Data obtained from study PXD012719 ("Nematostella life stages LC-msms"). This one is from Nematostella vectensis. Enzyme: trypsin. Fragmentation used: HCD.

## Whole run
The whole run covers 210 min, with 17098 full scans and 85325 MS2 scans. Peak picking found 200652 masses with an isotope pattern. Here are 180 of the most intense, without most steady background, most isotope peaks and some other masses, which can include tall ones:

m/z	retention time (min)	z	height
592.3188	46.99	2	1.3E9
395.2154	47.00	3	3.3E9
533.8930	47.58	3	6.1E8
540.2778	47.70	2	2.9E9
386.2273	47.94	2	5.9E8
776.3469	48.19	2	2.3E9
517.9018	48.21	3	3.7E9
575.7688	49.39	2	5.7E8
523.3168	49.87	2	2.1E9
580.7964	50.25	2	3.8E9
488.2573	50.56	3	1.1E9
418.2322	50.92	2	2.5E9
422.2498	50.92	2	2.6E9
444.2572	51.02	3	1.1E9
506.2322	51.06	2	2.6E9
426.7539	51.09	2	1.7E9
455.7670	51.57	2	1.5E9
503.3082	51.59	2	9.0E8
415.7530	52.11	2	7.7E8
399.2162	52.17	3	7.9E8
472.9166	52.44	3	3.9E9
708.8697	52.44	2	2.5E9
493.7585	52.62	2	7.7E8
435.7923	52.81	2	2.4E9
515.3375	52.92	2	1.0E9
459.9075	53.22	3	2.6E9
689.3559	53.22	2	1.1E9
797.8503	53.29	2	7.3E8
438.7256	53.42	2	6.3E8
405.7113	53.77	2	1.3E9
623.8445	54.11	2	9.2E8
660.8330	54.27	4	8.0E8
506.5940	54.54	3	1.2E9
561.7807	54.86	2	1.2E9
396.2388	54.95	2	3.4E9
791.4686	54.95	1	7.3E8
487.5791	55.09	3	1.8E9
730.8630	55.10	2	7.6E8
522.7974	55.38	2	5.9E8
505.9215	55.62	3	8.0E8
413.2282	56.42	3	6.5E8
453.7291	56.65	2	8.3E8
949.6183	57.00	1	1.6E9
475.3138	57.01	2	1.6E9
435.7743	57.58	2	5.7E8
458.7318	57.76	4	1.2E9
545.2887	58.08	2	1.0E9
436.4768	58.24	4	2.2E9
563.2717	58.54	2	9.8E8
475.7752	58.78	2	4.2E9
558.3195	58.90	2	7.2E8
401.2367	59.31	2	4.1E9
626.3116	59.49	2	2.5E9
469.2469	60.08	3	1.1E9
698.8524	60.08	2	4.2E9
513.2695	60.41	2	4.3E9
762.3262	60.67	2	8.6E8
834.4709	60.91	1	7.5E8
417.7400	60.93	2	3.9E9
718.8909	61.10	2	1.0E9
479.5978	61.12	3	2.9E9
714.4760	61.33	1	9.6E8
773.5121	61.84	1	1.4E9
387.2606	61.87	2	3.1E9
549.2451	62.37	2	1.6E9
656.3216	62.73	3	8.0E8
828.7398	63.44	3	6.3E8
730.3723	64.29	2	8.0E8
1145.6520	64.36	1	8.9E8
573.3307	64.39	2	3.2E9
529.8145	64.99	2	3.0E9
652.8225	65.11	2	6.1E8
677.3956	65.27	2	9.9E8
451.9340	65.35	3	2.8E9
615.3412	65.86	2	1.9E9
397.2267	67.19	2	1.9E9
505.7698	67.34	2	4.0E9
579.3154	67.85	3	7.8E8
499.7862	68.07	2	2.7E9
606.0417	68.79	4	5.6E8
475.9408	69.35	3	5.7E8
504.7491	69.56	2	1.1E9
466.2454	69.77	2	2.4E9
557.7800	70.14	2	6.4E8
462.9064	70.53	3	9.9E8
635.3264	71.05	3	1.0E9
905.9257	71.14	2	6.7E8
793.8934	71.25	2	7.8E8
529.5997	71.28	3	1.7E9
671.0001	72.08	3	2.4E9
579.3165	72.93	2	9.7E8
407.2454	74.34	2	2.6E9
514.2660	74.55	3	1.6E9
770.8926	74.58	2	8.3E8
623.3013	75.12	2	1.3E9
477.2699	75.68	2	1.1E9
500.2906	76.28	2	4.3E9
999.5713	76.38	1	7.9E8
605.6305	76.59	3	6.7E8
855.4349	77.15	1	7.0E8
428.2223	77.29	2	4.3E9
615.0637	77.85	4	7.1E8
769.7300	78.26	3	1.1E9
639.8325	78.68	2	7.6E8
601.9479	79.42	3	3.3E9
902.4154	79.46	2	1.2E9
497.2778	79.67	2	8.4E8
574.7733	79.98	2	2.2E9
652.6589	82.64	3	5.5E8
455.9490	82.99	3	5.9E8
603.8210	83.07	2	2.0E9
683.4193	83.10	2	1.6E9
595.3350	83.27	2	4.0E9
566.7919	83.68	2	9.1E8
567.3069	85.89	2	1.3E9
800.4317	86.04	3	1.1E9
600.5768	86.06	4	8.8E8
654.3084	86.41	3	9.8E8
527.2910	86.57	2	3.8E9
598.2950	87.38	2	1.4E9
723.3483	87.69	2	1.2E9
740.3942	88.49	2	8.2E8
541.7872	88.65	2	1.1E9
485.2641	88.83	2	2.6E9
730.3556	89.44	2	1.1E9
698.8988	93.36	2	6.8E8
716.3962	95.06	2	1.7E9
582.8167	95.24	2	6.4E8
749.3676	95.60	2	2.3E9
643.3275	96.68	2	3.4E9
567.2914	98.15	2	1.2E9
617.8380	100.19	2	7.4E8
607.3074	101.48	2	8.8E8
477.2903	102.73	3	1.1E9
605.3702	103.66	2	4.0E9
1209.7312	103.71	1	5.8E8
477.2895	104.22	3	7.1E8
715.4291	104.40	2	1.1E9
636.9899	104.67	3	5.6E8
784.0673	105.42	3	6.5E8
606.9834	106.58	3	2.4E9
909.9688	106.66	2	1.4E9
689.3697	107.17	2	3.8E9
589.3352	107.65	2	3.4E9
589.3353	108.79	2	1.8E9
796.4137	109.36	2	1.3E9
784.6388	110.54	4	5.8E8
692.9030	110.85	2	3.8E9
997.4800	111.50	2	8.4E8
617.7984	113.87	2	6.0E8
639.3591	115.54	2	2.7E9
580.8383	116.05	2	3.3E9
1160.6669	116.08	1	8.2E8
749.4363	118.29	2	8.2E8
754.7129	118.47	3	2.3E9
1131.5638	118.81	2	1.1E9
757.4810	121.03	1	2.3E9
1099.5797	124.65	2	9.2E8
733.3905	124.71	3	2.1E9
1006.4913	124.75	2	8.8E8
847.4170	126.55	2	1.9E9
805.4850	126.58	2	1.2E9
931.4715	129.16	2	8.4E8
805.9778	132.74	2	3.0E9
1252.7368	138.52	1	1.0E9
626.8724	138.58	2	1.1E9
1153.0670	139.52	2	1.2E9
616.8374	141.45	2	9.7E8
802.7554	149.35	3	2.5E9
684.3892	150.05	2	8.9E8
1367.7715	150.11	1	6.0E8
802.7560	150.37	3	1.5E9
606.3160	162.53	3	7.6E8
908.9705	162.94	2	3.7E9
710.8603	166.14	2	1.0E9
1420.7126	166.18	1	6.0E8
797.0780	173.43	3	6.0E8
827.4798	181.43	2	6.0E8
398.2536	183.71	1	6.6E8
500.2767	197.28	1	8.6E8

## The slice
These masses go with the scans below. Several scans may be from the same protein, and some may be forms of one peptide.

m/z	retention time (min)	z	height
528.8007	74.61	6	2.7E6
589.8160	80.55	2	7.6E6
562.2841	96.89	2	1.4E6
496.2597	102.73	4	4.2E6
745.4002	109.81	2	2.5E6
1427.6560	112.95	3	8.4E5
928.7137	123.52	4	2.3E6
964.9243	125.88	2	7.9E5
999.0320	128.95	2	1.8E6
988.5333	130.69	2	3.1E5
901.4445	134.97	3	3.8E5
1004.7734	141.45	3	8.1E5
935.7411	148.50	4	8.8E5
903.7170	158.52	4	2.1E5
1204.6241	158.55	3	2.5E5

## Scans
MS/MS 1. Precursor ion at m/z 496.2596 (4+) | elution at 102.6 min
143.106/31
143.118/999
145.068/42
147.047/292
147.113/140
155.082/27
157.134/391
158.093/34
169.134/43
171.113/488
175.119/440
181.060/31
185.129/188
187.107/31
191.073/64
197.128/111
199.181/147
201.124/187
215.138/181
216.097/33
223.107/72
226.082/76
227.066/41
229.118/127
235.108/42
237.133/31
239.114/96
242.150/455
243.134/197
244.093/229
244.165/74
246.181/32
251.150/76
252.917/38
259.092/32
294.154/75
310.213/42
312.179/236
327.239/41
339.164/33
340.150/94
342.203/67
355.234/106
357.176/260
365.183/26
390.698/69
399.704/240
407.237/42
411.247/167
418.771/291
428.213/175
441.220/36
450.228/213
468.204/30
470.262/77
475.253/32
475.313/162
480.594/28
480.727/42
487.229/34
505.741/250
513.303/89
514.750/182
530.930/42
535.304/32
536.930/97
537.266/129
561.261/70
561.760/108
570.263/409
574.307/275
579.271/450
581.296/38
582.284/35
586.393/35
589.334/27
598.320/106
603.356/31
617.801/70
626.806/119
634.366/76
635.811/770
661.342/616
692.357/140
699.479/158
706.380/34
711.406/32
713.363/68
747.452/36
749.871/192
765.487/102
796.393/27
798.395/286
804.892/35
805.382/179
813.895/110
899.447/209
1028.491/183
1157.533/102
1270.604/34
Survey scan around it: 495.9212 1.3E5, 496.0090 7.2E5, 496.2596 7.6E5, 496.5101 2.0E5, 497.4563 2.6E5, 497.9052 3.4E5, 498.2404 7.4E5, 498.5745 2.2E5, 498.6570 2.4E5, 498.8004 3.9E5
Identified fragments: no assignments
Hits: none found

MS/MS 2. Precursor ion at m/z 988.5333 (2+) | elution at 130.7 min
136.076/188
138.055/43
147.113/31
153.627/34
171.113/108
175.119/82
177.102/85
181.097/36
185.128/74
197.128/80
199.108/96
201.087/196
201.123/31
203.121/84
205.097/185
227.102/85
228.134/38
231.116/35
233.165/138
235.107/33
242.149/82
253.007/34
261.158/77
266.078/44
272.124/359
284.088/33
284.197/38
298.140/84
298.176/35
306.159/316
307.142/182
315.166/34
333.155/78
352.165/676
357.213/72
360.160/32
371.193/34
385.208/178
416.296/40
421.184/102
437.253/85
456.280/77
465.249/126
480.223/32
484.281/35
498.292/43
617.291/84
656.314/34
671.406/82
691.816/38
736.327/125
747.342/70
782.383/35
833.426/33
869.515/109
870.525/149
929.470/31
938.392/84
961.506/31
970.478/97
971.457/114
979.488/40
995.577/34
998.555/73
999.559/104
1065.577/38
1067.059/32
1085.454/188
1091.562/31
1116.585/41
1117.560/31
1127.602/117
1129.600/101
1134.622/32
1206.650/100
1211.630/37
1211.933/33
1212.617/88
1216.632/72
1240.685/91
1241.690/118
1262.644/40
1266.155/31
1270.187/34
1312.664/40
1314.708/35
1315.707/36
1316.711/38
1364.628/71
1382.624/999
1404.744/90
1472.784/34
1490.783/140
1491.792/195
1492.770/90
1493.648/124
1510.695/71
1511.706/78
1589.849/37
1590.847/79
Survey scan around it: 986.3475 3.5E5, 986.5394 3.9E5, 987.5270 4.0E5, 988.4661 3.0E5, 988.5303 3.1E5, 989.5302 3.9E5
Identified fragments: y8 at 869.52, y9 at 998.56, y10 at 1127.60, y11 at 1240.69, y13 at 1490.78, y14 at 1589.85, b2 at 201.09, b3 at 272.12, b4 at 385.21, b5 at 484.28, y4-H2O at 357.21, y13-H2O at 1472.78, a5 at 456.28, imm(Y) at 136.08, y8 M+1 at 870.53, y9 M+1 at 999.56, y11 M+1 at 1241.69, y13 M+1 at 1491.79, y14 M+1 at 1590.85
Hits:
1) AEALVSYLEEPLRQVVAS with an M+2 precursor | 90%

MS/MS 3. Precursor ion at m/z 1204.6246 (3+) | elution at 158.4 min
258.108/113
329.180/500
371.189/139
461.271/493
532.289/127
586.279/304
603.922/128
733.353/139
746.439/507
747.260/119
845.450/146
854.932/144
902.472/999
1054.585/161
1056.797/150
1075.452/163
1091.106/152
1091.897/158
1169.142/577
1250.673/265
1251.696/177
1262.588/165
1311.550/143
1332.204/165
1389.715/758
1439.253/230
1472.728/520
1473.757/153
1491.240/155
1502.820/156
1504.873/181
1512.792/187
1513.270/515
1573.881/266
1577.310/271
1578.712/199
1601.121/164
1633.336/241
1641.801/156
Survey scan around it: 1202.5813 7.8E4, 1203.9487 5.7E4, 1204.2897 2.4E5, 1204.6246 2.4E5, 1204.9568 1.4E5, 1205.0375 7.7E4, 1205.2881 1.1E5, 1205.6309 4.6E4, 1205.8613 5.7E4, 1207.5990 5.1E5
Identified fragments: y4 at 461.27, y7 at 746.44, y15 at 1573.88, y20++ at 1054.59, y23++ at 1169.14, y24++ at 1250.67, y25++ at 1332.20, y26++ at 1389.72, y27++ at 1439.25, y28++ at 1512.79, y29++ at 1577.31, b3 at 329.18, b5 at 586.28, b6 at 733.35, internal QE at 258.11
Hits:
1) SQIQEFVDYYGTAGVQHIALNTSDIITAISNLK with an M+2 precursor | 90%

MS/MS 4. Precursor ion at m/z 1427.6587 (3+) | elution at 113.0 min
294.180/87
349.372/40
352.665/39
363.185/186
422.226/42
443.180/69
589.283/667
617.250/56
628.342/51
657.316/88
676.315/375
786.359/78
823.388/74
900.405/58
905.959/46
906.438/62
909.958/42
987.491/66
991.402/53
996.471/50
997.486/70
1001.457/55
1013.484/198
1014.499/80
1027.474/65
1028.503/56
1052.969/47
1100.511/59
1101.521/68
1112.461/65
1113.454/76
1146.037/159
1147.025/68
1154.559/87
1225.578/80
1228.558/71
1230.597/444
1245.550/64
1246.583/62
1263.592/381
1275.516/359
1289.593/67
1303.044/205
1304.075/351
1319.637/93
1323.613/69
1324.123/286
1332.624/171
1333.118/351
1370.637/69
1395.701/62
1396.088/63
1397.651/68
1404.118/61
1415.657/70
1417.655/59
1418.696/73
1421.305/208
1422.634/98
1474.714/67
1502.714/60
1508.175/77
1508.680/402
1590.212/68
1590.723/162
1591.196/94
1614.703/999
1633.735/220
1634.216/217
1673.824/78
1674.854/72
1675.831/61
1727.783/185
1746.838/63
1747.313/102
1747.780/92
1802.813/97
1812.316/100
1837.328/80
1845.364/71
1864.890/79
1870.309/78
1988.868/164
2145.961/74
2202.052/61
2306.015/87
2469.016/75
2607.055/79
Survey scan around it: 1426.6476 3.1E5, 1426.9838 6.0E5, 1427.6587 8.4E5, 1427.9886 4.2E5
Identified fragments: y3 at 363.19, y5 at 589.28, y6 at 676.32, y7 at 823.39, y9 at 1112.46, y10 at 1275.52, y13 at 1614.70, y14 at 1727.78, y16 at 1988.87, y21++ at 1303.04, y25++ at 1508.18, b7 at 657.32, b8 at 786.36, b9 at 900.41, b10 at 1013.48, b11 at 1100.51, b12 at 1263.59, b16 at 1673.82, b17++ at 905.96, b18++ at 987.49, b22++ at 1225.58, b24++ at 1332.62, b32++ at 1845.36, y30-NH3++ at 1802.81, b10-NH3 at 996.47, b12-H2O at 1245.55, b12-NH3 at 1246.58, b24-H2O++ at 1323.61, b24-NH3++ at 1324.12, internal PESE at 443.18, b11 M+1 at 1101.52, b24++ M+1 at 1333.12, y25++ M+1 at 1508.68
Hits:
1) GIAGDKDENISYPLTVHYC(cam)GVC(cam)TLPLEYC(cam)EFSPESEK with an M+3 precursor | 99%

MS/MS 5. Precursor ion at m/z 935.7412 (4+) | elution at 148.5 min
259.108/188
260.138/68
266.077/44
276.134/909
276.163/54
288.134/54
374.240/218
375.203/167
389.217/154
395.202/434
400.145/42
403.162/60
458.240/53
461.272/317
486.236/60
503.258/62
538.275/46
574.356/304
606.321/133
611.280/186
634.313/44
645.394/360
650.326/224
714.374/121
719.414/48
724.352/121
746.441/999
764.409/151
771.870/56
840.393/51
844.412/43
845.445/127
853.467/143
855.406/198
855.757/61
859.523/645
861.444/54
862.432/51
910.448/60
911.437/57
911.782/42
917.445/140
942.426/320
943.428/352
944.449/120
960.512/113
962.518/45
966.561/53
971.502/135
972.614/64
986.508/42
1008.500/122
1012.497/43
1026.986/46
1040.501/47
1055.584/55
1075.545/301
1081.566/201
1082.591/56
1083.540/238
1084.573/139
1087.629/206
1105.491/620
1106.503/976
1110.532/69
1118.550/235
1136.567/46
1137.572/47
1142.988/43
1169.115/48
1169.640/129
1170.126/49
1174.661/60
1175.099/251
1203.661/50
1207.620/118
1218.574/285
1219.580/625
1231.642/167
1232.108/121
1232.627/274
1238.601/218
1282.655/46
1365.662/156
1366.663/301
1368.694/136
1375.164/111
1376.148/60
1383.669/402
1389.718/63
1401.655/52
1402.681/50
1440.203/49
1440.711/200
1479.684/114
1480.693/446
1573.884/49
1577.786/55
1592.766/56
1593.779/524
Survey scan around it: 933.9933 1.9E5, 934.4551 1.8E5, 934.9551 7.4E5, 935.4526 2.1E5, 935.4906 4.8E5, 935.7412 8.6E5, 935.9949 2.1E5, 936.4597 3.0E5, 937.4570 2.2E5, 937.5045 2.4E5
Identified fragments: y3 at 374.24, y4 at 461.27, y5 at 574.36, y6 at 645.39, y7 at 746.44, y8 at 859.52, y9 at 972.61, y10 at 1087.63, y11 at 1174.66, y15 at 1573.88, y26++ at 1389.72, b6 at 714.37, b7 at 861.44, b8 at 960.51, b9 at 1075.55, b9++ at 538.28, b10 at 1238.60, b11 at 1401.66, b15++ at 844.41, b20++ at 1118.55, b21++ at 1175.10, b22++ at 1232.11, b23++ at 1282.66, b25++ at 1383.67, b26++ at 1440.20, b13-NH3++ at 771.87, b25-NH3++ at 1375.16, b26++ M+1 at 1440.71
Hits:
1) KSQIQEFVDYYGTAGVQHIALNTSDIITAISNLK with an M+2 precursor | 98%

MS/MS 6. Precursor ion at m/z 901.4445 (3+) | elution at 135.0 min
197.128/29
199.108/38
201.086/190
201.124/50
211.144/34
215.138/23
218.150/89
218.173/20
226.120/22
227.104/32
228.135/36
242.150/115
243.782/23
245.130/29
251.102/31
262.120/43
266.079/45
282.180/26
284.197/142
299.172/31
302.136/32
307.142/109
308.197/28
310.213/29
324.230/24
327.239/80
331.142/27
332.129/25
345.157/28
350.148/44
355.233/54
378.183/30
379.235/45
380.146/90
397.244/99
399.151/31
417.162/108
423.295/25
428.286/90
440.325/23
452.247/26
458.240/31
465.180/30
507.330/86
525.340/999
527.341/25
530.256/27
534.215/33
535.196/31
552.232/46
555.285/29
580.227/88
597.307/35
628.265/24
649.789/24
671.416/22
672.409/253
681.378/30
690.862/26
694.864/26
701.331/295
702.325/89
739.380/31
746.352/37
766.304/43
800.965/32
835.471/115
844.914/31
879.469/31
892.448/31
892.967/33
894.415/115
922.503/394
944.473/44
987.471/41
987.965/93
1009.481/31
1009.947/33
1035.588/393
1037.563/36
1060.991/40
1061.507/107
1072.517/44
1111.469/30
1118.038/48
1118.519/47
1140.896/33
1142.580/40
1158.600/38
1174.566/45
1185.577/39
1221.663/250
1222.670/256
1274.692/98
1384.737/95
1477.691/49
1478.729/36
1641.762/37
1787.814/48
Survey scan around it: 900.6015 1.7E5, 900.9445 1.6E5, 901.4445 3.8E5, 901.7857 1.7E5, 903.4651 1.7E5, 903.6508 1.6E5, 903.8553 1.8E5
Identified fragments: no assignments
Hits: unidentified

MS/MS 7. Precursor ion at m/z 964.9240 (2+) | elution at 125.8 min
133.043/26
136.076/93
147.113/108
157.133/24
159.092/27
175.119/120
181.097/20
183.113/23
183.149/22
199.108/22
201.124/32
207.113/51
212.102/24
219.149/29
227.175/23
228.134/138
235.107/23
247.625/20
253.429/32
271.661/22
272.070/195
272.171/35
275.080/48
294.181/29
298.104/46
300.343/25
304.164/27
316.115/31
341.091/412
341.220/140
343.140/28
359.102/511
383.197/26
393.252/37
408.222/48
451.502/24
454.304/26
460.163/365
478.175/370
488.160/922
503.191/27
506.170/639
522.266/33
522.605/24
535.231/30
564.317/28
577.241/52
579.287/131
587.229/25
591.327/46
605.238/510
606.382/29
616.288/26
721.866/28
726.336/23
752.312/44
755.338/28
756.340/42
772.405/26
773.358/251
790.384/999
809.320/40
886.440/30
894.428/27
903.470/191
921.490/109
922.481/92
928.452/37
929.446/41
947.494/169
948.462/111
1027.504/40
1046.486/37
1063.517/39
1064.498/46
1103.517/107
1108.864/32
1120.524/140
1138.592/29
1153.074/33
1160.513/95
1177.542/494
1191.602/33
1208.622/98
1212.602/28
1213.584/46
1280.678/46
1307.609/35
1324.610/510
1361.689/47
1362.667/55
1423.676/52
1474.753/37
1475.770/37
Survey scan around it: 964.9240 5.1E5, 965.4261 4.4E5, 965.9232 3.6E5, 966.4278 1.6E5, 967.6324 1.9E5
Identified fragments: y1 at 147.11, y2 at 294.18, y3 at 408.22, y4 at 522.27, y5 at 579.29, y7 at 790.38, y8 at 903.47, y10 at 1120.52, y11 at 1177.54, y12 at 1324.61, y13 at 1423.68, b2 at 272.07, b3 at 359.10, b4 at 506.17, b5 at 605.24, b6 at 752.31, b7 at 809.32, y7-NH3 at 773.36, y8-NH3 at 886.44, y11-NH3 at 1160.51, b3-H2O at 341.09, b4-H2O at 488.16, b5-H2O at 587.23, a1 at 133.04, a4 at 478.18, a5 at 577.24, internal SF-CO at 207.11, internal PN at 212.10, internal SF at 235.11, internal GGC(cam) at 275.08, internal VFG at 304.16
Hits:
1) C(cam)Q(-nh3)SFVFGGC(cam)LPNGNNFK | 75%
2) something else | 25%

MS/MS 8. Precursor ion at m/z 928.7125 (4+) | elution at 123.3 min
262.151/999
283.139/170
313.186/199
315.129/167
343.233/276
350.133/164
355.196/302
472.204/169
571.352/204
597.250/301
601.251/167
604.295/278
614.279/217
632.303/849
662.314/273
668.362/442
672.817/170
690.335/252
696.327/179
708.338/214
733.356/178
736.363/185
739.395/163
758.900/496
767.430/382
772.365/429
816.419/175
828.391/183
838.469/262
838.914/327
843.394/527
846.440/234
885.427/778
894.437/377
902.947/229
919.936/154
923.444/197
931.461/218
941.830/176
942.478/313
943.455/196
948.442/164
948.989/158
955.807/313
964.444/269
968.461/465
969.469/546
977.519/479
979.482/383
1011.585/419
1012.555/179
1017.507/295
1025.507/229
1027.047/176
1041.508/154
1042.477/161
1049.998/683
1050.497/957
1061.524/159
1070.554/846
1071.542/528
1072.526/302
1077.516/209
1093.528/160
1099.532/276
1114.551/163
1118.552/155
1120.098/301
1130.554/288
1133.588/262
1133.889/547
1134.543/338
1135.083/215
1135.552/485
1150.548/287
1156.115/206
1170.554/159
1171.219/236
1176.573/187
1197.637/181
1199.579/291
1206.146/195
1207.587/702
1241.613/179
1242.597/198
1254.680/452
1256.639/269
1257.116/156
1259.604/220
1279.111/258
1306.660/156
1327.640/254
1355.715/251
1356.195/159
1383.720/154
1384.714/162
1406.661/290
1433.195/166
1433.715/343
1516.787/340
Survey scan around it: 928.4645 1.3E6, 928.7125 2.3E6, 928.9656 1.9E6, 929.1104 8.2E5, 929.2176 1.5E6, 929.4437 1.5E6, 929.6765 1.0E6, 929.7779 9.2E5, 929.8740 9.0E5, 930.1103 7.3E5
Identified fragments: no assignments
Hits: no reliable match

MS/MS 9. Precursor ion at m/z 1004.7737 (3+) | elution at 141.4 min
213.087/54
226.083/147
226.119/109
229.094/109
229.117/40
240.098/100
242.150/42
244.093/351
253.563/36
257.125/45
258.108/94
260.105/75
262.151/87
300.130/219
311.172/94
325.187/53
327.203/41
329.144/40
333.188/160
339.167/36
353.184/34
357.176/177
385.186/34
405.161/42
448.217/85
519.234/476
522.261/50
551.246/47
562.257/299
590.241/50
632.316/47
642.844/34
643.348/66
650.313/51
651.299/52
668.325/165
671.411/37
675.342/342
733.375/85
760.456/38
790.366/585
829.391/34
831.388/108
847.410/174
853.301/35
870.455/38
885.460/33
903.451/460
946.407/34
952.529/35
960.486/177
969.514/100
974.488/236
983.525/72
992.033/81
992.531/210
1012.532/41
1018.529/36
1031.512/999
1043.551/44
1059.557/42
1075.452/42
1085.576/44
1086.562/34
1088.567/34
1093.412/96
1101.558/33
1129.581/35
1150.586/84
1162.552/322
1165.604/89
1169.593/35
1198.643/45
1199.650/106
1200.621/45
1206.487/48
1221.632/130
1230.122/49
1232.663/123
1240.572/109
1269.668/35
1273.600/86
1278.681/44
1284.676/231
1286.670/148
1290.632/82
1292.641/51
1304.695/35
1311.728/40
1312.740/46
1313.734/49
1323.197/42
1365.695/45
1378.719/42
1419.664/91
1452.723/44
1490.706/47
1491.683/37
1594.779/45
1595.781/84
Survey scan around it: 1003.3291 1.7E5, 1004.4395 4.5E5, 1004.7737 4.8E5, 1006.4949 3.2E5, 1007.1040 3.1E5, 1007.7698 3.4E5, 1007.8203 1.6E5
Identified fragments: y2 at 262.15, y3 at 333.19, y4 at 448.22, y5 at 562.26, y6 at 675.34, y7 at 790.37, y8 at 903.45, y9 at 974.49, y10 at 1031.51, y11 at 1162.55, y13 at 1419.66, y14 at 1490.71, b2 at 244.09, b3 at 357.18, b6 at 668.33, b7 at 831.39, b8 at 946.41, b9 at 1075.45, b10 at 1206.49, y12-NH3 at 1273.60, b2-H2O at 226.08, b3-H2O at 339.17, b5-H2O at 551.25, b6-H2O at 650.31, b6-NH3 at 651.30, internal PD at 213.09, internal LD at 229.12, internal EQ-H2O at 240.10, internal GAL at 242.15, internal EQ at 258.11, internal QM at 260.11, internal NLP at 325.19, internal AEQ at 329.14
Hits:
1) ENLPDVYDEMNEAAEQMGALDINDASR with an M+2 precursor | 95%
2) ENLPDVYDEMN(deam)EAAEQMGALDINDASR with an M+1 precursor | 5%
Deamidation and a 13C precursor both add about 1 Da.

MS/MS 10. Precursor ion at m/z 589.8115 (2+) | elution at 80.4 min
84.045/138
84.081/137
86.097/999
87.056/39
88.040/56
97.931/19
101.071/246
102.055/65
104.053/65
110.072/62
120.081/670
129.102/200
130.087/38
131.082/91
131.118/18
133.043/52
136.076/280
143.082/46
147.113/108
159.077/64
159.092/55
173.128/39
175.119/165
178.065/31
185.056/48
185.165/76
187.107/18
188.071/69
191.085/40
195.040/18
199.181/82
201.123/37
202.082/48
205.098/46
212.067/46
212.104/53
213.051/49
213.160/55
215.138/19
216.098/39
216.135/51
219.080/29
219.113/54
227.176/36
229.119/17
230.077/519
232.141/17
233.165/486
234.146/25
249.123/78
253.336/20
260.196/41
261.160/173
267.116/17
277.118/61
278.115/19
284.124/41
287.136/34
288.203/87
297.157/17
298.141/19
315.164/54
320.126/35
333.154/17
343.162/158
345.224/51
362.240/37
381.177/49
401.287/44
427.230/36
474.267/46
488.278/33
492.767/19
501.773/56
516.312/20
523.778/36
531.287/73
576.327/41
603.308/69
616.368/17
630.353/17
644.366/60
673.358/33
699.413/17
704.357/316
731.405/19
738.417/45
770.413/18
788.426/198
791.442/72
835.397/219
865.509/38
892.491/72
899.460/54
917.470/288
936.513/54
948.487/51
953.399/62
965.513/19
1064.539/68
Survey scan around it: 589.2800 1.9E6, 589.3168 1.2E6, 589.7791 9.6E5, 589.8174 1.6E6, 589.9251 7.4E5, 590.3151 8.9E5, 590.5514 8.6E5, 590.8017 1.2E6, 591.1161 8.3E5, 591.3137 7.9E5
Identified fragments: y1 at 175.12, y2 at 288.20, y3 at 401.29, y4 at 516.31, y5 at 630.35, y6 at 731.41, y7 at 788.43, y8 at 917.47, y9 at 1064.54, b2 at 261.16, y7-H2O at 770.41, y8-H2O at 899.46, a2 at 233.17, internal NDI at 343.16, imm(E-H2O) at 84.05, imm(L/I) at 86.10, imm(N) at 87.06, imm(D) at 88.04, imm(E) at 102.06, imm(F) at 120.08
Hits:
1) IFEGTNDILR with an M+1 precursor | 90%
Probable second peptide in the scan: SAQTFLNEIR (2+, m/z 589.81): b2 at 159.08, b3 at 287.14, y4 at 531.29, y6 at 791.44, y7 at 892.49

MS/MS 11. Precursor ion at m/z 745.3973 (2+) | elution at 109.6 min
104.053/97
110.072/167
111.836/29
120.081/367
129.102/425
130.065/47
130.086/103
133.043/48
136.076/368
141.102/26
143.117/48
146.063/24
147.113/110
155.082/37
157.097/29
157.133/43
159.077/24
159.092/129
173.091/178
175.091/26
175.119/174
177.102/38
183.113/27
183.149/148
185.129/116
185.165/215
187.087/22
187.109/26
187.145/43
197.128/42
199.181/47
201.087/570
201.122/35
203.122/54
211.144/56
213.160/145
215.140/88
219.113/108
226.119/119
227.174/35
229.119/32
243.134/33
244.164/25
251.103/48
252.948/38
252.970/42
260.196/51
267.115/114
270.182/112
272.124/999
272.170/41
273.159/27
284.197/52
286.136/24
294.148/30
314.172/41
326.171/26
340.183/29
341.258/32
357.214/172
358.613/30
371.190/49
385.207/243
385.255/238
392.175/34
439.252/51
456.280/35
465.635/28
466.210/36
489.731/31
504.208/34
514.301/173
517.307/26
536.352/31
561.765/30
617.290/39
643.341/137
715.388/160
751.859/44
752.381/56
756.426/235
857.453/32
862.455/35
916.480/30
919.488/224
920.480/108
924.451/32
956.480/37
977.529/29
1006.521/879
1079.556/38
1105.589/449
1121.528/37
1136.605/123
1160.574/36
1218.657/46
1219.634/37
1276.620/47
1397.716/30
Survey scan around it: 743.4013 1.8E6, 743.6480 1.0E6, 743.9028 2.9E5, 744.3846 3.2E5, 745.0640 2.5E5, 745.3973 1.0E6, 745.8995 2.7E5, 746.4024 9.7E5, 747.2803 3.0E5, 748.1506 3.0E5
Identified fragments: y1 at 175.12, y3 at 385.26, y4 at 514.30, y5 at 643.34, y6 at 756.43, y7 at 919.49, y8 at 1006.52, y9 at 1105.59, b2 at 201.09, b3 at 272.12, b4 at 385.21, a2 at 173.09, a4 at 357.21, internal AL-CO at 157.13, internal PL-CO at 183.15, internal AL at 185.13, internal LV-CO at 185.17, internal VS at 187.11, internal PL at 211.14, internal LV at 213.16, internal LE-CO at 215.14, internal LE at 243.13, internal SY at 251.10, internal ALV at 284.20, internal EAL at 314.17, imm(Y) at 136.08
Hits:
1) AEALVSYLEEPLR | 99%

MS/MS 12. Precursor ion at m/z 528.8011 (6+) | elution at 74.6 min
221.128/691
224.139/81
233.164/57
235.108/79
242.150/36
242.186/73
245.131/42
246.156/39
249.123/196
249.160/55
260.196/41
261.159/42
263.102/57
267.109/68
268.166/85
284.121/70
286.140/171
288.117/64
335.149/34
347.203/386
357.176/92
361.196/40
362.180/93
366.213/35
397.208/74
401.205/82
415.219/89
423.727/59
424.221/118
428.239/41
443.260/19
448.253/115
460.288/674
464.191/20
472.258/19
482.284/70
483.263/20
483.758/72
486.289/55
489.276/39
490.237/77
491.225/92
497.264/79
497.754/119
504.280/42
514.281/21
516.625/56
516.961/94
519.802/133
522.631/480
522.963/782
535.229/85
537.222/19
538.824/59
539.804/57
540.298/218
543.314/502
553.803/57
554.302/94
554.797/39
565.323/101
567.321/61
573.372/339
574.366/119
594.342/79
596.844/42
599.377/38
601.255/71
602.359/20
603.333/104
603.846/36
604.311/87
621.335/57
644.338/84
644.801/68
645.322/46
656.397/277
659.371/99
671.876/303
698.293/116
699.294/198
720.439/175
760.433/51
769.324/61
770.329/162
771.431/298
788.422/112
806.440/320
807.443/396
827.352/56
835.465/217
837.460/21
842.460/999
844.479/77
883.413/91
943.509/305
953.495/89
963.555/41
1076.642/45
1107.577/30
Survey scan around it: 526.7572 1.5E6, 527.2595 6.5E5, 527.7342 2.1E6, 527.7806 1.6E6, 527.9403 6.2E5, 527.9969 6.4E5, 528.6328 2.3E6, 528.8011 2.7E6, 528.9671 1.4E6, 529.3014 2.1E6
Identified fragments: no assignments
Hits: unassigned

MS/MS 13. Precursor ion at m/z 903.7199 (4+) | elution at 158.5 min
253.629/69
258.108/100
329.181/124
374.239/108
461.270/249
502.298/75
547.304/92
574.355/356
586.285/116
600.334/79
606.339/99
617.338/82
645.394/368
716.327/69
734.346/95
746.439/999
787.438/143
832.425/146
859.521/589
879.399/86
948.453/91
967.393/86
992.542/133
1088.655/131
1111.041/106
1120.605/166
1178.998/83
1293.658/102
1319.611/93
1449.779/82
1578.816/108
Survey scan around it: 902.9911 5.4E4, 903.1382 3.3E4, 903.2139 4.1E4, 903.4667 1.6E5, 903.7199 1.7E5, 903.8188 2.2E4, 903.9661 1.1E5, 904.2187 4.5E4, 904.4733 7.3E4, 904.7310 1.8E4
Identified fragments: y3 at 374.24, y4 at 461.27, y5 at 574.36, y6 at 645.39, y7 at 746.44, y8 at 859.52, y15++ at 787.44, b3 at 329.18, b5 at 586.29, b7 at 832.43, b20++ at 1111.04, b24++ at 1319.61, b6-NH3 at 716.33, internal QE at 258.11
Hits:
1) SQIQEFVDYYGTAGVQHIALNTSDIITAISNLK with an M+2 precursor | 90%

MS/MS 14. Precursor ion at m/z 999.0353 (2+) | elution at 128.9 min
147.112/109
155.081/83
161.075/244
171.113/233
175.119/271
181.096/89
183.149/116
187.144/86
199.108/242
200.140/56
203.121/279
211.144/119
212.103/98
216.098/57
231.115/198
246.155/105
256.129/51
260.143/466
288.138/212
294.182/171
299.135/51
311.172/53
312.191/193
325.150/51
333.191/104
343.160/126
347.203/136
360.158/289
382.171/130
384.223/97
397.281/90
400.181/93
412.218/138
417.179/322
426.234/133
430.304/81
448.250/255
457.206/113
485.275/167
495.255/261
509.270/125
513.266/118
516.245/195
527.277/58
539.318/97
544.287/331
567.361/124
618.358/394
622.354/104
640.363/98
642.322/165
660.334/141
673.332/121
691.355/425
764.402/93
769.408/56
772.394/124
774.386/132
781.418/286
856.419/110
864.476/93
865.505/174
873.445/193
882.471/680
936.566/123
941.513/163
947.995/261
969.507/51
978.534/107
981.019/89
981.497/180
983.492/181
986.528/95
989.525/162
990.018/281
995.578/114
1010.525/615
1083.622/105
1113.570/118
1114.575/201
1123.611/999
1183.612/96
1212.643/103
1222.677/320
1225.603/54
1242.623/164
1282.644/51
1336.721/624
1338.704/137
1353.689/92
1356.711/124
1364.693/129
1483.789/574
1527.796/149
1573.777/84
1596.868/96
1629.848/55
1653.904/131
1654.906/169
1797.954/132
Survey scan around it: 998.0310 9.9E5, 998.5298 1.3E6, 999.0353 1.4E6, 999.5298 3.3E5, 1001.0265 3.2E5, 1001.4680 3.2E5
Identified fragments: y1 at 175.12, y2 at 246.16, y3 at 347.20, y4 at 448.25, y6 at 618.36, y7 at 781.42, y8 at 882.47, y9 at 1010.53, y10 at 1123.61, y11 at 1222.68, y12 at 1336.72, y13 at 1483.79, y14 at 1596.87, y15 at 1653.90, y17 at 1797.95, y18++ at 948.00, b2 at 199.11, b3 at 256.13, b4 at 343.16, b5 at 400.18, b6 at 513.27, b7 at 660.33, b9 at 873.45, b10 at 986.53, b2-H2O at 181.10, b4-H2O at 325.15, b5-H2O at 382.17, b6-H2O at 495.26, b7-H2O at 642.32, b9-NH3 at 856.42, b10-NH3 at 969.51, a2 at 171.11, a6 at 485.28, precursor-H2O++ at 989.53, precursor-NH3++ at 990.02, internal PG at 155.08, internal PGSG at 299.14, internal PGSGL at 412.22, y15 M+1 at 1654.91
Hits:
1) TPGSGLFNVLQTYGLTTAR with an M+1 precursor | 99%

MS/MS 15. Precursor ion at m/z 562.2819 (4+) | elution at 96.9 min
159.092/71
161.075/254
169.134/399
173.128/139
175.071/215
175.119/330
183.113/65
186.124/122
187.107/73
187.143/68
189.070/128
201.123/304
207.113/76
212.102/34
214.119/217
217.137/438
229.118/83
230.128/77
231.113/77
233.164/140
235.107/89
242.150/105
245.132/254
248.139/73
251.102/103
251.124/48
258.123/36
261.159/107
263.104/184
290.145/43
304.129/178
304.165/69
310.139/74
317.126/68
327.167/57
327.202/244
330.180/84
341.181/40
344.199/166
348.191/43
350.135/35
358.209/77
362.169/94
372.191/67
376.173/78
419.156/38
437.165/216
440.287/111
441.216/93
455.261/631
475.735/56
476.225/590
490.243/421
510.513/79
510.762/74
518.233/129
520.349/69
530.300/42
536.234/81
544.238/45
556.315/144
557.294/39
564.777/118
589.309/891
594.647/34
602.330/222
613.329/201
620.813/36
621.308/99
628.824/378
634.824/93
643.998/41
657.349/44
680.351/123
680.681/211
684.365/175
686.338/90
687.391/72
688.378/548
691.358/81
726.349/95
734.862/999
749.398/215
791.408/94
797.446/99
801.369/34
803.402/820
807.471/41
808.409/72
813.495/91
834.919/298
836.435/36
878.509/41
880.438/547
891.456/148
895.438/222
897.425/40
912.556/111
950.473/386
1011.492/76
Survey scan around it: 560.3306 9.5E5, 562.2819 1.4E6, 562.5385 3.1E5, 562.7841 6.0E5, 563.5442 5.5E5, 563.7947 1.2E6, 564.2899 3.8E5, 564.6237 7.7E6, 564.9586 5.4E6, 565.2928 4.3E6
Identified fragments: y1 at 175.12, y2 at 304.17, y5 at 687.39, y5++ at 344.20, y8++ at 564.78, y9++ at 628.82, y10++ at 686.34, y11++ at 734.86, y11+++ at 490.24, y12++ at 791.41, y13++ at 834.92, y14++ at 891.46, y14+++ at 594.65, b2 at 189.07, b3 at 317.13, y4-NH3 at 556.32, y11-NH3++ at 726.35, a2 at 161.08, internal FLS-H2O at 330.18, internal PDK at 341.18, internal FLS at 348.19
Hits:
1) GMQFLSIPDKYYDNLRER with an M+1 precursor | 99%

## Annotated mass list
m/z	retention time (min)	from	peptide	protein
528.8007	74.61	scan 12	unlabelled	-
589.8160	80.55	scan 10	IFEGTNDILR with an M+1 precursor	-
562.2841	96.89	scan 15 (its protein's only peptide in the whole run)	GMQFLSIPDKYYDNLRER with an M+1 precursor	HNF-HNF class homeobox protein (Q0ZRG4) (rests on one peptide)
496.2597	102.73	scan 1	unlabelled	-
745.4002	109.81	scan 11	AEALVSYLEEPLR	Roadblock/LAMTOR2 domain-containing protein (A7SDX4)
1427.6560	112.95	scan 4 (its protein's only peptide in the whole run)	GIAGDKDENISYPLTVHYC(cam)GVC(cam)TLPLEYC(cam)EFSPESEK with an M+3 precursor	Density-regulated protein (A7S4N9) (rests on one peptide)
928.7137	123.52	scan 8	unlabelled	-
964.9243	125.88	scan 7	C(cam)Q(-nh3)SFVFGGC(cam)LPNGNNFK (uncertain)	BPTI/Kunitz inhibitor domain-containing protein (A7SDB9), if the peptide is right
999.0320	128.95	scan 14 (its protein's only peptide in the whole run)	TPGSGLFNVLQTYGLTTAR with an M+1 precursor	protein acetyllysine N-acetyltransferase (A7RIU3) (rests on one peptide)
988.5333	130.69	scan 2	AEALVSYLEEPLRQVVAS with an M+2 precursor	Roadblock/LAMTOR2 domain-containing protein (A7SDX4)
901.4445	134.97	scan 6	unlabelled	-
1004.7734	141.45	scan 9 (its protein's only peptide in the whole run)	ENLPDVYDEMNEAAEQMGALDINDASR with an M+2 precursor	Density-regulated protein (A7S4N9) (rests on one peptide)
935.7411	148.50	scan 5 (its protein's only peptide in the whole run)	KSQIQEFVDYYGTAGVQHIALNTSDIITAISNLK with an M+2 precursor	HNF-HNF class homeobox protein (Q0ZRG4) (rests on one peptide)
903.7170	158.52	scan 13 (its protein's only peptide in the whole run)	SQIQEFVDYYGTAGVQHIALNTSDIITAISNLK with an M+2 precursor	HNF-HNF class homeobox protein (Q0ZRG4) (rests on one peptide)
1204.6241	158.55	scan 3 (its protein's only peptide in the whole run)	SQIQEFVDYYGTAGVQHIALNTSDIITAISNLK with an M+2 precursor	HNF-HNF class homeobox protein (Q0ZRG4) (rests on one peptide)

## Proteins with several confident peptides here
- Scans 2 and 11: 2 peptides of Roadblock/LAMTOR2 domain-containing protein (NEMVEDRAFT_v1g233061, A7SDX4). These scans cover residues 108-125 of its 125 residues.
- Scans 3, 5, 13 and 15: 3 peptides of HNF-HNF class homeobox protein (Q0ZRG4). These scans cover residues 741-774 and 777-794 of its 873 residues.
- Scans 4 and 9: 2 peptides of Density-regulated protein (NEMVEDRAFT_v1g185620, A7S4N9). These scans cover residues 13-49 and 56-82 of its 188 residues.